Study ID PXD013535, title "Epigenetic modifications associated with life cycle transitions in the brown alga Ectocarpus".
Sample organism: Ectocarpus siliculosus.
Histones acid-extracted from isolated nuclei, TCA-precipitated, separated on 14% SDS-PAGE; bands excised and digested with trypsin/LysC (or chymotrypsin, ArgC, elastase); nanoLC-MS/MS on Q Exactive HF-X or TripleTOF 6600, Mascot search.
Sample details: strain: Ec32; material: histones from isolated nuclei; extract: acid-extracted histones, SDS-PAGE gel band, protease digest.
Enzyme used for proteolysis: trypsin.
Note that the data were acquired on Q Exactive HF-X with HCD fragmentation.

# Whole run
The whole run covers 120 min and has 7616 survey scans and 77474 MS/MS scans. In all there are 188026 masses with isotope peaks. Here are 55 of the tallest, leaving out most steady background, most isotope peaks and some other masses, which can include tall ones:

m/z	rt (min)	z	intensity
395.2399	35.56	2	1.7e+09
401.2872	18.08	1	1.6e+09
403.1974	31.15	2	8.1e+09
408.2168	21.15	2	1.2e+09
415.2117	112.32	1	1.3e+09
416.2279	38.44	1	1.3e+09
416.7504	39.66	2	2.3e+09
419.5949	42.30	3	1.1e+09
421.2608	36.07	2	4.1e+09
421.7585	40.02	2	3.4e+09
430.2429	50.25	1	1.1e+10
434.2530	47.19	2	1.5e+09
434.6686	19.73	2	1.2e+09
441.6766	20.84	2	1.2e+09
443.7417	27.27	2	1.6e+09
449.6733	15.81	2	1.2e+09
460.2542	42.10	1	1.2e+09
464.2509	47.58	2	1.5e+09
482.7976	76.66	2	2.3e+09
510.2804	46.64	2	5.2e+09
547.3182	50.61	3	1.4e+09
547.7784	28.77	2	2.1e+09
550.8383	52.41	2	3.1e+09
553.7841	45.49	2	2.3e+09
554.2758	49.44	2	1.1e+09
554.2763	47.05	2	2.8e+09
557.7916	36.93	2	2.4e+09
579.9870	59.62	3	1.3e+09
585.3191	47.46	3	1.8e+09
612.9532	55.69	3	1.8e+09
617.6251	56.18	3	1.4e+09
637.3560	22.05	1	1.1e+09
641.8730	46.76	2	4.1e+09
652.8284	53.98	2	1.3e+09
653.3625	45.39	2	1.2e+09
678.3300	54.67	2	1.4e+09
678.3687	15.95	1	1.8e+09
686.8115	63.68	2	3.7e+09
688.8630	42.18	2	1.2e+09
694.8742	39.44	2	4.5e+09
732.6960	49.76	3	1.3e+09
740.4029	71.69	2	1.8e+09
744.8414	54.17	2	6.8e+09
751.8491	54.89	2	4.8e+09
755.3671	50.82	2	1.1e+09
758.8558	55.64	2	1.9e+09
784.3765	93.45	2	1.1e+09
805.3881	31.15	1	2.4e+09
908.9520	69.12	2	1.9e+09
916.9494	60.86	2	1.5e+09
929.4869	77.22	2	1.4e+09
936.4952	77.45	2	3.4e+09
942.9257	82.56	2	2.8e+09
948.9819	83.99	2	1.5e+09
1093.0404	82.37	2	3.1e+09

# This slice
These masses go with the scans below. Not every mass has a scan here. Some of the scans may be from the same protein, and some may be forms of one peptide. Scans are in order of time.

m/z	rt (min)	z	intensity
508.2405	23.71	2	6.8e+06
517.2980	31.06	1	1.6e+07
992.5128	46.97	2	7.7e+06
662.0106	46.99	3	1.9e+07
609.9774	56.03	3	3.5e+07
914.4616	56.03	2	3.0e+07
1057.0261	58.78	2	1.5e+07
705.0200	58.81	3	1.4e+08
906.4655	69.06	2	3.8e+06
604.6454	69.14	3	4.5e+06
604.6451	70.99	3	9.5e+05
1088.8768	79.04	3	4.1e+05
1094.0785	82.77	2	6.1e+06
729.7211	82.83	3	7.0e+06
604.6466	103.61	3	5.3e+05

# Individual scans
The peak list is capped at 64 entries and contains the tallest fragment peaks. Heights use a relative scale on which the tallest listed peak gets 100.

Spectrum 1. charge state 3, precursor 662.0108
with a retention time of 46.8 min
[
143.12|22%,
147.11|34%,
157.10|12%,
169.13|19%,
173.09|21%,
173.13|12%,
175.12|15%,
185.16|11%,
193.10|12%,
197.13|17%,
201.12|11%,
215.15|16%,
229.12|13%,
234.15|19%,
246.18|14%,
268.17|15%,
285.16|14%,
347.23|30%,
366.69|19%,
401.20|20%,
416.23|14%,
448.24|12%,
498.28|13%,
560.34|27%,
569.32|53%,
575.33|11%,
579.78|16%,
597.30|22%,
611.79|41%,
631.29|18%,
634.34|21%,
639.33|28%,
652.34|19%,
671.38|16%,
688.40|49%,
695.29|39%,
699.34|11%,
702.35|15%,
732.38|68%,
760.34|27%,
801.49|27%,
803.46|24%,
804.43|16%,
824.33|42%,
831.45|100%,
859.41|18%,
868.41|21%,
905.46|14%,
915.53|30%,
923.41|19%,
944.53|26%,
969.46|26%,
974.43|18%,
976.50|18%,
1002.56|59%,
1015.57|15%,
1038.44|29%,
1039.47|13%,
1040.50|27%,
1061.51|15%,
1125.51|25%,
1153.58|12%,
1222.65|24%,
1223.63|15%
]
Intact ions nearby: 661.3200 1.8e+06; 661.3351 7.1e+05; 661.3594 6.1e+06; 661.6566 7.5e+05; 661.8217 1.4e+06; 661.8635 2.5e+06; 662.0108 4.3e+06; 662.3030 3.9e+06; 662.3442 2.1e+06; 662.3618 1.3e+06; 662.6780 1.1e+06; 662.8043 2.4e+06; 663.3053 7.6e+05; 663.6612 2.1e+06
Peak labels: 147.11 (y1 +K), 234.15 (y2 +S), 448.24 (y4 +DV), 634.34 (y6 +SV), 868.41 (y8 +SM(+15.99)), 969.46 (y9 +T), 1040.50 (y10 +A), 1153.58 (y11 +I), 498.28 (b4), 569.32 (b5 +A), 285.16 (b5(2+)), 732.38 (b6 +Y), 366.69 (b6(2+)), 831.45 (b7 +V), 416.23 (b7(2+)), 944.53 (b8 +I), 1015.57 (b9 +A), 976.50 (y10-64), 699.34 (y13-18(2+)), 905.46 (y17-18(2+)), 401.20 (internal-SVDV)
Best match: RVNQAYVIATSM(+15.99)SVDVSK
Chance of being right: 99%
Next best: none found
Protein: 60S ribosomal protein L6 (Esi_0055_0025, D7G468)

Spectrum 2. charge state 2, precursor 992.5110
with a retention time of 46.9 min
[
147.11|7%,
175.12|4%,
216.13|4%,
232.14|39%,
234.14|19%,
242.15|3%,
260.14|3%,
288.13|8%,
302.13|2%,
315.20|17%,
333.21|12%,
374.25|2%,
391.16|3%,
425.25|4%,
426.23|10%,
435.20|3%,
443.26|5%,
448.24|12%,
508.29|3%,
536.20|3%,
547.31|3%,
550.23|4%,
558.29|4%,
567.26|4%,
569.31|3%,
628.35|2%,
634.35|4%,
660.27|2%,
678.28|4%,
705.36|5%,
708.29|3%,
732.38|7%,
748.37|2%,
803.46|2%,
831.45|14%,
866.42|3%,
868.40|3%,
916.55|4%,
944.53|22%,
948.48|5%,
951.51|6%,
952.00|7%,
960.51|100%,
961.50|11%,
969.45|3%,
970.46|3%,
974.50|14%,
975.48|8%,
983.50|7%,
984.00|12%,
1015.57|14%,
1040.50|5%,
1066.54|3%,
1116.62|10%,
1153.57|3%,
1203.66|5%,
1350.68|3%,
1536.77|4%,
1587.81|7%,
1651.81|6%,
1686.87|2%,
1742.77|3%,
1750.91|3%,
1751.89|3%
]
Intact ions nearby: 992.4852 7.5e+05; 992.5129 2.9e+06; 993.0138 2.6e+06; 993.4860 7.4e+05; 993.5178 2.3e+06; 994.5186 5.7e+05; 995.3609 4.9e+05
Same neutral mass as scan 1, at another charge and at about the same time. Recurring here: that scan's y1, y2, y4, y6, y8, y9, y10 and y11.
Peak labels: 147.11 (y1 +K), 234.14 (y2 +S), 333.21 (y3 +V), 448.24 (y4 +D), 547.31 (y5 +V), 634.35 (y6 +S), 868.40 (y8 +SM(+15.99)), 969.45 (y9 +T), 1040.50 (y10 +A), 1153.57 (y11 +I), 569.31 (b5), 732.38 (b6 +Y), 831.45 (b7 +V), 944.53 (b8 +I), 1015.57 (b9 +A), 508.29 (b9(2+)), 1116.62 (b10 +T), 1203.66 (b11 +S), 1350.68 (b12 +M(+15.99)), 1536.77 (b14 +SV), 1651.81 (b15 +D), 216.13 (y2-18), 315.20 (y3-18), 1587.81 (b15-64), 960.51 (precursor-64(2+)), 983.50 (precursor-18(2+)), 984.00 (precursor-17(2+)), 302.13 (internal-SVD), 970.46 (y9 13C)
Best match: RVNQAYVIATSM(+15.99)SVDVSK
Chance of being right: 99%
Next best: none found
Protein: 60S ribosomal protein L6 (Esi_0055_0025, D7G468)

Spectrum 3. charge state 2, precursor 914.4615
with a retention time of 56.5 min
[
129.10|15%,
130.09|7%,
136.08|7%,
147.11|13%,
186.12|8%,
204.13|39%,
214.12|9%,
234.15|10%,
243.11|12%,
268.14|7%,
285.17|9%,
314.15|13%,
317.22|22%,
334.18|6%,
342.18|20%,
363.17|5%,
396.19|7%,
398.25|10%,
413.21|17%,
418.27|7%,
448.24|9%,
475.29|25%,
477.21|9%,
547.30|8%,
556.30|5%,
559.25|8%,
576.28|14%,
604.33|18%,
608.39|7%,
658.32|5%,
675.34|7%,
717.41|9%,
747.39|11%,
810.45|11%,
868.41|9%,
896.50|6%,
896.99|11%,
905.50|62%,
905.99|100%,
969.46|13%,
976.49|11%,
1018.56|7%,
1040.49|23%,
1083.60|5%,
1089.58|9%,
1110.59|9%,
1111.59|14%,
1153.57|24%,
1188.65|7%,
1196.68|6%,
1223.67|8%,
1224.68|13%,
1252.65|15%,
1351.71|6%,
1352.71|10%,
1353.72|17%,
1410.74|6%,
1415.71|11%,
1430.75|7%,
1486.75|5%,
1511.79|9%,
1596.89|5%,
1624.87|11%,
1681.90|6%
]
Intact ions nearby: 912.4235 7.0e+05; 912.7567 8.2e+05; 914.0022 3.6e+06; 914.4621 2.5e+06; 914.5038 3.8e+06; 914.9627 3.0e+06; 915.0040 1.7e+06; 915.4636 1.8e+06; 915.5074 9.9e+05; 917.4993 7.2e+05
Compared with scan 2, this peptide measures about 156.10 Da lighter. Shared peaks include that scan's y1, y2, y4, y8, y9, y10 and y11. Moved by the same mass: scan 2's b5 to 413.21 (b4 here), b6 to 576.28 (b5 here), b7 to 675.34 (b6 here).
Peak labels: 147.11 (y1 +K), 234.15 (y2 +S), 448.24 (y4 +DV), 868.41 (y8), 969.46 (y9 +T), 1040.49 (y10 +A), 1153.57 (y11 +I), 1252.65 (y12 +V), 1415.71 (y13 +Y), 1486.75 (y14 +A), 214.12 (b2 +VN), 342.18 (b3 +Q), 413.21 (b4 +A), 576.28 (b5 +Y), 675.34 (b6 +V), 129.10 (y1-18), 130.09 (y1-17), 976.49 (y10-64), 1089.58 (y11-64), 1188.65 (y12-64), 1351.71 (y13-64), 396.19 (b4-17), 559.25 (b5-17), 658.32 (b6-17), 186.12 (a2), 314.15 (internal-NQA), 334.18 (internal-AYV), 363.17 (internal-QAY), 477.21 (internal-NQAY), 136.08 (imm(Y))
Best match: VNQAYVIATSM(+15.99)SVDVSK
Chance of being right: 99%
Next best: none found
Protein: 60S ribosomal protein L6 (Esi_0055_0025, D7G468)
Probable second peptide in the scan: QRIPISDNSVIEGTLGK/2 at m/z 914.00, with 204.13 (y2), 285.17 (b2), 317.22 (y3), 398.25 (b3), 418.27 (y4), 475.29 (y5), 604.33 (y6), 608.39 (b5), 717.41 (y7), 810.45 (b7), 1110.59 (b10), 1223.67 (b11), 1352.71 (b12)

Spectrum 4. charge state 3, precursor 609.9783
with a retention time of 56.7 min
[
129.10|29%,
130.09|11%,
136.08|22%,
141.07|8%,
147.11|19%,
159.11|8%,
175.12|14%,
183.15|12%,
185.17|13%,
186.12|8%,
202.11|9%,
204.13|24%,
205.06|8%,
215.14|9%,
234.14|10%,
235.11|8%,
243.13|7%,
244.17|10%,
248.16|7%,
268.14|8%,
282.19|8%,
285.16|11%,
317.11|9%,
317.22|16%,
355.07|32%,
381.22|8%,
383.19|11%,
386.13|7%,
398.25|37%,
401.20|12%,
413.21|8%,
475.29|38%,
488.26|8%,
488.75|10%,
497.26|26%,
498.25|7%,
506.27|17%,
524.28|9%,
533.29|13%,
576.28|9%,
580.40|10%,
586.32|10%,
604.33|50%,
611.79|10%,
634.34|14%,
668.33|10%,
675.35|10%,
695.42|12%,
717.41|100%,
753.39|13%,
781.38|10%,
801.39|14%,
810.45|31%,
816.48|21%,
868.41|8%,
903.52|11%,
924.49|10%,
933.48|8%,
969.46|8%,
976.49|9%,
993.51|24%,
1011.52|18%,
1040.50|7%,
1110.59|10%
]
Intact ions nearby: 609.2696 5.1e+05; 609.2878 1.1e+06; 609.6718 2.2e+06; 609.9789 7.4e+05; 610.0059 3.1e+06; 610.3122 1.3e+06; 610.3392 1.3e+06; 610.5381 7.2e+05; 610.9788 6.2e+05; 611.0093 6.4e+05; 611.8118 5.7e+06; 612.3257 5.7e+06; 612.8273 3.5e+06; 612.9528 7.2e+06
The same neutral mass as scan 3, at another charge and at about the same time. Shared peaks include scan 3's b4, b5, b6, y1, y2, y8, y9 and y10.
Peak labels: 147.11 (y1 +K), 234.14 (y2 +S), 634.34 (y6), 781.38 (y7 +M(+15.99)), 868.41 (y8 +S), 969.46 (y9 +T), 1040.50 (y10 +A), 413.21 (b4), 576.28 (b5 +Y), 675.35 (b6 +V), 129.10 (y1-18), 130.09 (y1-17), 976.49 (y10-64), 186.12 (a2), 136.08 (imm(Y))
Best match: VNQAYVIATSM(+15.99)SVDVSK
Chance of being right: 90%
Next best: none found
Protein: 60S ribosomal protein L6 (Esi_0055_0025, D7G468)
Probable second peptide in the scan: QRIPISDNSVIEGTLGK/3 at m/z 609.67, with 204.13 (y2), 285.16 (b2), 317.22 (y3), 398.25 (b3), 475.29 (y5), 604.33 (y6), 695.42 (b6), 717.41 (y7), 810.45 (b7), 816.48 (y8), 924.49 (b8), 1011.52 (b9), 1110.59 (b10)

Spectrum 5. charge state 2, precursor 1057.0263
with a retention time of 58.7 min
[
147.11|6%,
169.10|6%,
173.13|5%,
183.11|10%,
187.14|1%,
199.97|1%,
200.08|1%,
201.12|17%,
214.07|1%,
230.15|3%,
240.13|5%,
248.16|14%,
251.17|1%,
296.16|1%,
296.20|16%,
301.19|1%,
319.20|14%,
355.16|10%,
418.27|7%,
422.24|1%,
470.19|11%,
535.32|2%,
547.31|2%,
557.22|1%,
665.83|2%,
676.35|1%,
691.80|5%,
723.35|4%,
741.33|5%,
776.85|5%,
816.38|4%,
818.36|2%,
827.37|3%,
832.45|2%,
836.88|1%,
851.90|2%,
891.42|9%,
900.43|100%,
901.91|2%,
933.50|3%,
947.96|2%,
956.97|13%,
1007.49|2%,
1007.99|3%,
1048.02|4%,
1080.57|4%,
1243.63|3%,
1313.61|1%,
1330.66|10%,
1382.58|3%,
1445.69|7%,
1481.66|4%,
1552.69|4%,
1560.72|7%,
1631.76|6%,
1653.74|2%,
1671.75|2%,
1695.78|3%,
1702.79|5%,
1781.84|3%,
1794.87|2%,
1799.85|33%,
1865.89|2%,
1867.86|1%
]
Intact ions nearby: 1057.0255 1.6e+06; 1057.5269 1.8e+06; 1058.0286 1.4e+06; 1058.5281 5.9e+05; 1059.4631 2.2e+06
Peak labels: 147.11 (y1 +K), 248.16 (y2 +T), 319.20 (y3 +A), 418.27 (y4 +V), 547.31 (y5 +E), 676.35 (y6 +E), 832.45 (y7 +R), 933.50 (y8 +T), 1080.57 (y9 +F), 1243.63 (y10 +Y), 1330.66 (y11 +S), 665.83 (y11(2+)), 1445.69 (y12 +D), 723.35 (y12(2+)), 1560.72 (y13 +D), 1631.76 (y14 +A), 816.38 (y14(2+)), 1702.79 (y15 +A), 851.90 (y15(2+)), 1799.85 (y16 +P), 900.43 (y16(2+)), 956.97 (y17(2+) +I), 1007.49 (y18(2+) +T), 201.12 (b2 +VT), 1695.78 (b15), 1794.87 (b16 +V), 1865.89 (b17 +A), 230.15 (y2-18), 301.19 (y3-18), 1781.84 (y16-18), 891.42 (y16-18(2+)), 947.96 (y17-18(2+)), 183.11 (b2-18), 296.20 (b3-18), 535.32 (b6-18), 173.13 (a2), 1048.02 (precursor-18(2+)), 169.10 (internal-PA), 240.13 (internal-PAA), 355.16 (internal-PAAD), 470.19 (internal-PAADD), 557.22 (internal-PAADDS), 1007.99 (y18(2+) 13C)
Best match: VTIPAADDSYFTREEVATK
Chance of being right: 99%
Next best: none found
Protein: 60S ribosomal protein L6 (Esi_0055_0025, D7G468)

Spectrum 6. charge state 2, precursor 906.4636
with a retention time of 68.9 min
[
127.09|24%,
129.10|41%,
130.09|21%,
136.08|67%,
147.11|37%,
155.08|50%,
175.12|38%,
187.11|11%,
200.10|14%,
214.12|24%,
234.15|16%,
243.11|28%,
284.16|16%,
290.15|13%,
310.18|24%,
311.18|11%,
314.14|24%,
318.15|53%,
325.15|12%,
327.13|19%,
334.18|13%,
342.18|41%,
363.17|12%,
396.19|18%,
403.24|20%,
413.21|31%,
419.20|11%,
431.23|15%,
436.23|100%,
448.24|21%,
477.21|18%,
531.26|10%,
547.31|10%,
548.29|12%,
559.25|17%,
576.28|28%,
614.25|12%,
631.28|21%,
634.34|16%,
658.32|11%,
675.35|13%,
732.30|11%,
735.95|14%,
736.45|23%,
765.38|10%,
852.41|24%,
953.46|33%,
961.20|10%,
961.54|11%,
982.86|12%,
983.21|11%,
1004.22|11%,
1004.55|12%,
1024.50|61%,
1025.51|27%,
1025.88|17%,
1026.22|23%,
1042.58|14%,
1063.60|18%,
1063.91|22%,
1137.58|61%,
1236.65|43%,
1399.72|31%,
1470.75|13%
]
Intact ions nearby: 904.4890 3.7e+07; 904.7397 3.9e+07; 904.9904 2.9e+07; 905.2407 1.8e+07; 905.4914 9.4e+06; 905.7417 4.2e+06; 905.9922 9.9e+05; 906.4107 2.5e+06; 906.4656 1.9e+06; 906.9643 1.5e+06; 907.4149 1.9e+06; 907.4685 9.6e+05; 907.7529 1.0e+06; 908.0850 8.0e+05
Against scan 3, this peptide measures about 16.00 Da lighter. Shared peaks include scan 3's b2, b3, b4, b5, b6, y1, y2 and y4. Moved by the same mass: that scan's y8 to 852.41, y9 to 953.46, y10 to 1024.50, y11 to 1137.58, y12 to 1236.65.
Peak labels: 147.11 (y1 +K), 234.15 (y2 +S), 448.24 (y4 +DV), 547.31 (y5 +V), 634.34 (y6 +S), 765.38 (y7 +M), 852.41 (y8 +S), 953.46 (y9 +T), 1024.50 (y10 +A), 1137.58 (y11 +I), 1236.65 (y12 +V), 1399.72 (y13 +Y), 1470.75 (y14 +A), 214.12 (b2 +VN), 342.18 (b3 +Q), 413.21 (b4 +A), 576.28 (b5 +Y), 675.35 (b6 +V), 129.10 (y1-18), 130.09 (y1-17), 325.15 (b3-17), 396.19 (b4-17), 559.25 (b5-17), 658.32 (b6-17), 187.11 (internal-SV), 200.10 (internal-QA), 243.11 (internal-NQ), 334.18 (internal-AYV), 363.17 (internal-QAY), 477.21 (internal-NQAY), 136.08 (imm(Y))
Best match: VNQAYVIATSMSVDVSK
Chance of being right: 99%
Next best: none found
Protein: 60S ribosomal protein L6 (Esi_0055_0025, D7G468)

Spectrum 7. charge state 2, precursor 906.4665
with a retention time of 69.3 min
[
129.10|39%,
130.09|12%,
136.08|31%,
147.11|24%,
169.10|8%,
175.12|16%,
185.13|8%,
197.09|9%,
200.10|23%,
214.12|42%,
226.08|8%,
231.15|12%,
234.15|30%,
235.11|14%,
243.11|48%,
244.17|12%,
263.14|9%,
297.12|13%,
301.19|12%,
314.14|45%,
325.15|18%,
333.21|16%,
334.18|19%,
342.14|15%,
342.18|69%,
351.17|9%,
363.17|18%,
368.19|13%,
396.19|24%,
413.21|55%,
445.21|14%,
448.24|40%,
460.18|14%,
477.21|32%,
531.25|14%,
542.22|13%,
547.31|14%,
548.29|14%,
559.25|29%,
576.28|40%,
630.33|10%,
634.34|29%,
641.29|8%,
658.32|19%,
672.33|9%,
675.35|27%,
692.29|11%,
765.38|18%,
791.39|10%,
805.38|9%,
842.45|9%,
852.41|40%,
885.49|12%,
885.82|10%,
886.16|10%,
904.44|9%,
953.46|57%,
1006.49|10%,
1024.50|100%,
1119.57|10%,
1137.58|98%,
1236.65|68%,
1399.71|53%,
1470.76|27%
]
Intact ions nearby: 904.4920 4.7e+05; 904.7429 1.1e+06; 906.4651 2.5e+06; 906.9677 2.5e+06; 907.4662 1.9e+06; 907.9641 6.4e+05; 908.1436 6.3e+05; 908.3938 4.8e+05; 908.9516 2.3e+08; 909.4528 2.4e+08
The same precursor as scan 6 and at about the same time. Shared peaks include scan 6's y7, y8, y9, y10, y11, y12, y13 and y14.
Peak labels: 147.11 (y1 +K), 234.15 (y2 +S), 333.21 (y3 +V), 448.24 (y4 +D), 547.31 (y5 +V), 634.34 (y6 +S), 765.38 (y7 +M), 852.41 (y8 +S), 953.46 (y9 +T), 1024.50 (y10 +A), 1137.58 (y11 +I), 1236.65 (y12 +V), 1399.71 (y13 +Y), 1470.76 (y14 +A), 214.12 (b2 +VN), 342.18 (b3 +Q), 413.21 (b4 +A), 576.28 (b5 +Y), 675.35 (b6 +V), 129.10 (y1-18), 130.09 (y1-17), 1006.49 (y10-18), 1119.57 (y11-18), 197.09 (b2-17), 325.15 (b3-17), 396.19 (b4-17), 559.25 (b5-17), 658.32 (b6-17), 842.45 (b8-17), 185.13 (internal-IA), 200.10 (internal-QA), 235.11 (internal-AY), 243.11 (internal-NQ), 263.14 (internal-YV), 314.14 (internal-NQA), 334.18 (internal-AYV), 363.17 (internal-QAY), 477.21 (internal-NQAY), 136.08 (imm(Y))
Best match: VNQAYVIATSMSVDVSK
Chance of being right: 99%
Next best: none found
Protein: 60S ribosomal protein L6 (Esi_0055_0025, D7G468)

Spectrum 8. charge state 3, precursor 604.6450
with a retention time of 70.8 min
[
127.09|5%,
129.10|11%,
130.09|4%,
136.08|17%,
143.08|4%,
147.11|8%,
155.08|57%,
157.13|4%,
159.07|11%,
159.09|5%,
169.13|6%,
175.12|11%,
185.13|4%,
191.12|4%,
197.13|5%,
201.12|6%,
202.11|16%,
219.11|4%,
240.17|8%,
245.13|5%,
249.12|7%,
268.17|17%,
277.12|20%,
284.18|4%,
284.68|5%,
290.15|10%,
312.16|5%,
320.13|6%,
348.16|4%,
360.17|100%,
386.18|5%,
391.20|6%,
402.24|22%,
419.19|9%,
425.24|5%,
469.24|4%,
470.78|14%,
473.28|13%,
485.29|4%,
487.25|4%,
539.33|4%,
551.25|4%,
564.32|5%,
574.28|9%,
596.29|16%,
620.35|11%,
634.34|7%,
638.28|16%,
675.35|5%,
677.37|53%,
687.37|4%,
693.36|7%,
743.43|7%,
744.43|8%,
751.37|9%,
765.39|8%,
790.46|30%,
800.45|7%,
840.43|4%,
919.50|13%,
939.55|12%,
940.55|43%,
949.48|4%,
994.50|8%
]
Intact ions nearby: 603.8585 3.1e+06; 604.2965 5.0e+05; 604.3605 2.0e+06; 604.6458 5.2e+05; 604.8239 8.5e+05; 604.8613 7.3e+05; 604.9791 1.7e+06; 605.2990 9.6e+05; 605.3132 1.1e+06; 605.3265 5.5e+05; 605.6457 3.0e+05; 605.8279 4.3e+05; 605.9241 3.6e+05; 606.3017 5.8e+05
Same neutral mass as scan 6, at another charge, but 2 min later. The peaks in common include that scan's b6, y1, y6 and y7.
Peak labels: 147.11 (y1 +K), 634.34 (y6), 765.39 (y7 +M), 675.35 (b6), 129.10 (y1-18), 130.09 (y1-17), 136.08 (imm(Y))
Best match: VNQAYVIATSMSVDVSK
Chance of being right: 90%
Next best: none found
Protein: 60S ribosomal protein L6 (Esi_0055_0025, D7G468)
Probable second peptide in the scan: AAFELGFGAVAR/2 at m/z 604.83, with 143.08 (b2), 175.12 (y1), 290.15 (b3), 419.19 (b4), 473.28 (y5), 620.35 (y6), 677.37 (y7), 790.46 (y8), 919.50 (y9)

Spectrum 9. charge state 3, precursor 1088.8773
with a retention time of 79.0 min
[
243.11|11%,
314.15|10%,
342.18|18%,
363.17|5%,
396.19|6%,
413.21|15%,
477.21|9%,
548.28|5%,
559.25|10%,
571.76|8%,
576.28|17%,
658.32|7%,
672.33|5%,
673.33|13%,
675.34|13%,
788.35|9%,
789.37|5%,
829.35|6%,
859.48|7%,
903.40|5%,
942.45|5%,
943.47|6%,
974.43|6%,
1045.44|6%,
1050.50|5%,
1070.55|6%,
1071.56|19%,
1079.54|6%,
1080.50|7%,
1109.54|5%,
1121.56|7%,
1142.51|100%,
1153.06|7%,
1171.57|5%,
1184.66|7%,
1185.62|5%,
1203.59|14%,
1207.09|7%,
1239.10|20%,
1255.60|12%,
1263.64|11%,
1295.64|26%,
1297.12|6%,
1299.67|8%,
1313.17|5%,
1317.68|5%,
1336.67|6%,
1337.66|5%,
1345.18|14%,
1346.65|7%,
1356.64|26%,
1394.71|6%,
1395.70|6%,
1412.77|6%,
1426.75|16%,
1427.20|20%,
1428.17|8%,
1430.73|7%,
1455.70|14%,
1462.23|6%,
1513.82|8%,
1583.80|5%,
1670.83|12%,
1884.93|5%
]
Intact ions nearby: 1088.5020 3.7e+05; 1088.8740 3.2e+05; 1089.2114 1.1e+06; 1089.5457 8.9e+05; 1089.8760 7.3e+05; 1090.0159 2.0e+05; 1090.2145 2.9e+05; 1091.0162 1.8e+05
Relative to scan 4, the neutral mass is about 1436.70 Da heavier. Recurring here: scan 4's b4, b5 and b6. Shifted by that mass: that scan's y1 to 1583.80 (y14 here), y2 to 1670.83 (y15 here).
Peak labels: 673.33 (y5), 788.35 (y6 +D), 903.40 (y7 +D), 974.43 (y8 +A), 1045.44 (y9 +A), 1142.51 (y10 +P), 571.76 (y10(2+)), 1255.60 (y11 +I), 1356.64 (y12 +T), 1455.70 (y13 +V), 1583.80 (y14 +K), 1670.83 (y15 +S), 1884.93 (y17 +DV), 1109.54 (y20(2+) +M(+15.99)SV), 1153.06 (y21(2+) +S), 1203.59 (y22(2+) +T), 1239.10 (y23(2+) +A), 1295.64 (y24(2+) +I), 1345.18 (y25(2+) +V), 1462.23 (y27(2+) +AY), 342.18 (b3 +VNQ), 413.21 (b4 +A), 576.28 (b5 +Y), 675.34 (b6 +V), 859.48 (b8 +IA), 1171.57 (y22-64(2+)), 1263.64 (y24-64(2+)), 1313.17 (y25-64(2+)), 1336.67 (y25-17(2+)), 396.19 (b4-17), 559.25 (b5-17), 658.32 (b6-17), 548.28 (a5), 243.11 (internal-NQ), 314.15 (internal-NQA), 363.17 (internal-QAY), 477.21 (internal-NQAY)
Best match: VNQAYVIATSM(+15.99)SVDVSKVTIPAADDSYFTR
Chance of being right: 99%
Next best: none found
Protein: 60S ribosomal protein L6 (Esi_0055_0025, D7G468)
Probable second peptide in the scan: ADSIYLTLDLPDVKDEQLK/2 at m/z 1088.57, with 1071.56 (y9), 1184.66 (y10), 1299.67 (y11), 1412.77 (y12)

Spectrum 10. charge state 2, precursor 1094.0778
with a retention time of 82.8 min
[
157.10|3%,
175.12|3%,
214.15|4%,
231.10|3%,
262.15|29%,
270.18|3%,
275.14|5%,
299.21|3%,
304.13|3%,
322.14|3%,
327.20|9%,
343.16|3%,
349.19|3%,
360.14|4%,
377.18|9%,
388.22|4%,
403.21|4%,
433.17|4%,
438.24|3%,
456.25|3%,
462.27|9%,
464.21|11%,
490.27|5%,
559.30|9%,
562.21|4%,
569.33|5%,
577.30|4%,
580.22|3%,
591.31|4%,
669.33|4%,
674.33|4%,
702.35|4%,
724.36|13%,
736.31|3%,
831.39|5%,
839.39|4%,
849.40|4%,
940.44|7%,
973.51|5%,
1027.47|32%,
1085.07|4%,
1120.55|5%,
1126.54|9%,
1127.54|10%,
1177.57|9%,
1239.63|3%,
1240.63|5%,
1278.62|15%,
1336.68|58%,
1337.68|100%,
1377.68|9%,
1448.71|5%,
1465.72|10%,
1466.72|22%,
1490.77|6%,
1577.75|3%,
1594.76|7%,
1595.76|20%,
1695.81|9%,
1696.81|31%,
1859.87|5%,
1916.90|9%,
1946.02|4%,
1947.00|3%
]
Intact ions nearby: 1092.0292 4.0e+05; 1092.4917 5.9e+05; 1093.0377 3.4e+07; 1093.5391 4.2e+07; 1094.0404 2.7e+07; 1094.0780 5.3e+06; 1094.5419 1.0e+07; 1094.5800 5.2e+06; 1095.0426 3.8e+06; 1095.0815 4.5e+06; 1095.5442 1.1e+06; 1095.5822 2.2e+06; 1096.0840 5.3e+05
Peak labels: 175.12 (y1 +R), 403.21 (y3 +PM), 559.30 (y5 +GV), 674.33 (y6 +N(+0.98)), 1120.55 (y10), 1177.57 (y11 +G), 1278.62 (y12 +T), 1377.68 (y13 +V), 1490.77 (y14 +L), 1946.02 (y19), 973.51 (y19(2+)), 214.15 (a2), 1085.07 (precursor-18(2+))
Best match: QLPSGTLLVTGPYSVN(+0.98)GVPMR
Chance of being right: 90%
Next best: none found
Protein: 60S ribosomal protein L6 (Esi_0055_0025, D7G468)

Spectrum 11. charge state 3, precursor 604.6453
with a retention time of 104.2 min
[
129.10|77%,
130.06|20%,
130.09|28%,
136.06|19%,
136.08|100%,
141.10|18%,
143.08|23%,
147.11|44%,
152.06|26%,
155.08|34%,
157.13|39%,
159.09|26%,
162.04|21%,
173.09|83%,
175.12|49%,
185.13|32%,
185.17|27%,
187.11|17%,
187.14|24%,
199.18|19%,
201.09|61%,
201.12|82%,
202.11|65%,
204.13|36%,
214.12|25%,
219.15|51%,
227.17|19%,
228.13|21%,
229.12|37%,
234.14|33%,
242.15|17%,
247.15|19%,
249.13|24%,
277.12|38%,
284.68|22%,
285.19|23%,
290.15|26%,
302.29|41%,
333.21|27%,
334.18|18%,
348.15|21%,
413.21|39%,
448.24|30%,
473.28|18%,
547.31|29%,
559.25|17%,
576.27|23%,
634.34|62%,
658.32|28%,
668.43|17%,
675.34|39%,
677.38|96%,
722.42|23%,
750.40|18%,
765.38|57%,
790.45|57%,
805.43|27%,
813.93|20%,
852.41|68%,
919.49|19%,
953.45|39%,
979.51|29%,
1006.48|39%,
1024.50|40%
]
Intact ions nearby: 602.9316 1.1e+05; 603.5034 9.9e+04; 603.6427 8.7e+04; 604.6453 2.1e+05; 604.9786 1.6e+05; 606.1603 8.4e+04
The same precursor as scan 8, but 33 min later. Recurring here: scan 8's b6, y1, y6 and y7.
Peak labels: 147.11 (y1 +K), 234.14 (y2 +S), 333.21 (y3 +V), 448.24 (y4 +D), 547.31 (y5 +V), 634.34 (y6 +S), 765.38 (y7 +M), 852.41 (y8 +S), 953.45 (y9 +T), 1024.50 (y10 +A), 214.12 (b2 +VN), 413.21 (b4 +QA), 576.27 (b5 +Y), 675.34 (b6 +V), 129.10 (y1-18), 130.09 (y1-17), 1006.48 (y10-18), 559.25 (b5-17), 658.32 (b6-17), 136.08 (imm(Y))
Best match: VNQAYVIATSMSVDVSK
Chance of being right: 99%
Next best: none found
Protein: 60S ribosomal protein L6 (Esi_0055_0025, D7G468)

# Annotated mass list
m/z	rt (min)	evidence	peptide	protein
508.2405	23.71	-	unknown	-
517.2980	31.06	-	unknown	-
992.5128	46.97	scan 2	RVNQAYVIATSM(+15.99)SVDVSK	60S ribosomal protein L6 (D7G468)
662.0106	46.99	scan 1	RVNQAYVIATSM(+15.99)SVDVSK	60S ribosomal protein L6 (D7G468)
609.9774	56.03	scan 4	VNQAYVIATSM(+15.99)SVDVSK	60S ribosomal protein L6 (D7G468)
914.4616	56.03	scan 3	VNQAYVIATSM(+15.99)SVDVSK	60S ribosomal protein L6 (D7G468)
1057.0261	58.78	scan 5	VTIPAADDSYFTREEVATK	60S ribosomal protein L6 (D7G468)
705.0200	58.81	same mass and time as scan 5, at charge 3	VTIPAADDSYFTREEVATK	60S ribosomal protein L6 (D7G468)
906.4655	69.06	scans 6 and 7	VNQAYVIATSMSVDVSK	60S ribosomal protein L6 (D7G468)
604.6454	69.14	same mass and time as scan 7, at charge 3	VNQAYVIATSMSVDVSK	60S ribosomal protein L6 (D7G468)
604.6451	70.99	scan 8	VNQAYVIATSMSVDVSK	60S ribosomal protein L6 (D7G468)
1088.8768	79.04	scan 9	VNQAYVIATSM(+15.99)SVDVSKVTIPAADDSYFTR	60S ribosomal protein L6 (D7G468)
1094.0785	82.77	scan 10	QLPSGTLLVTGPYSVN(+0.98)GVPMR	60S ribosomal protein L6 (D7G468)
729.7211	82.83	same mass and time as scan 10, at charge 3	QLPSGTLLVTGPYSVN(+0.98)GVPMR	60S ribosomal protein L6 (D7G468)
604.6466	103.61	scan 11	VNQAYVIATSMSVDVSK	60S ribosomal protein L6 (D7G468)

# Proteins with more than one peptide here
- Scans 1, 2, 3, 4, 5, 6, 7, 8, 9, 10 and 11: 5 peptides of 60S ribosomal protein L6 (Esi_0055_0025, D7G468). These scans cover residues 61-118 of its 179 residues.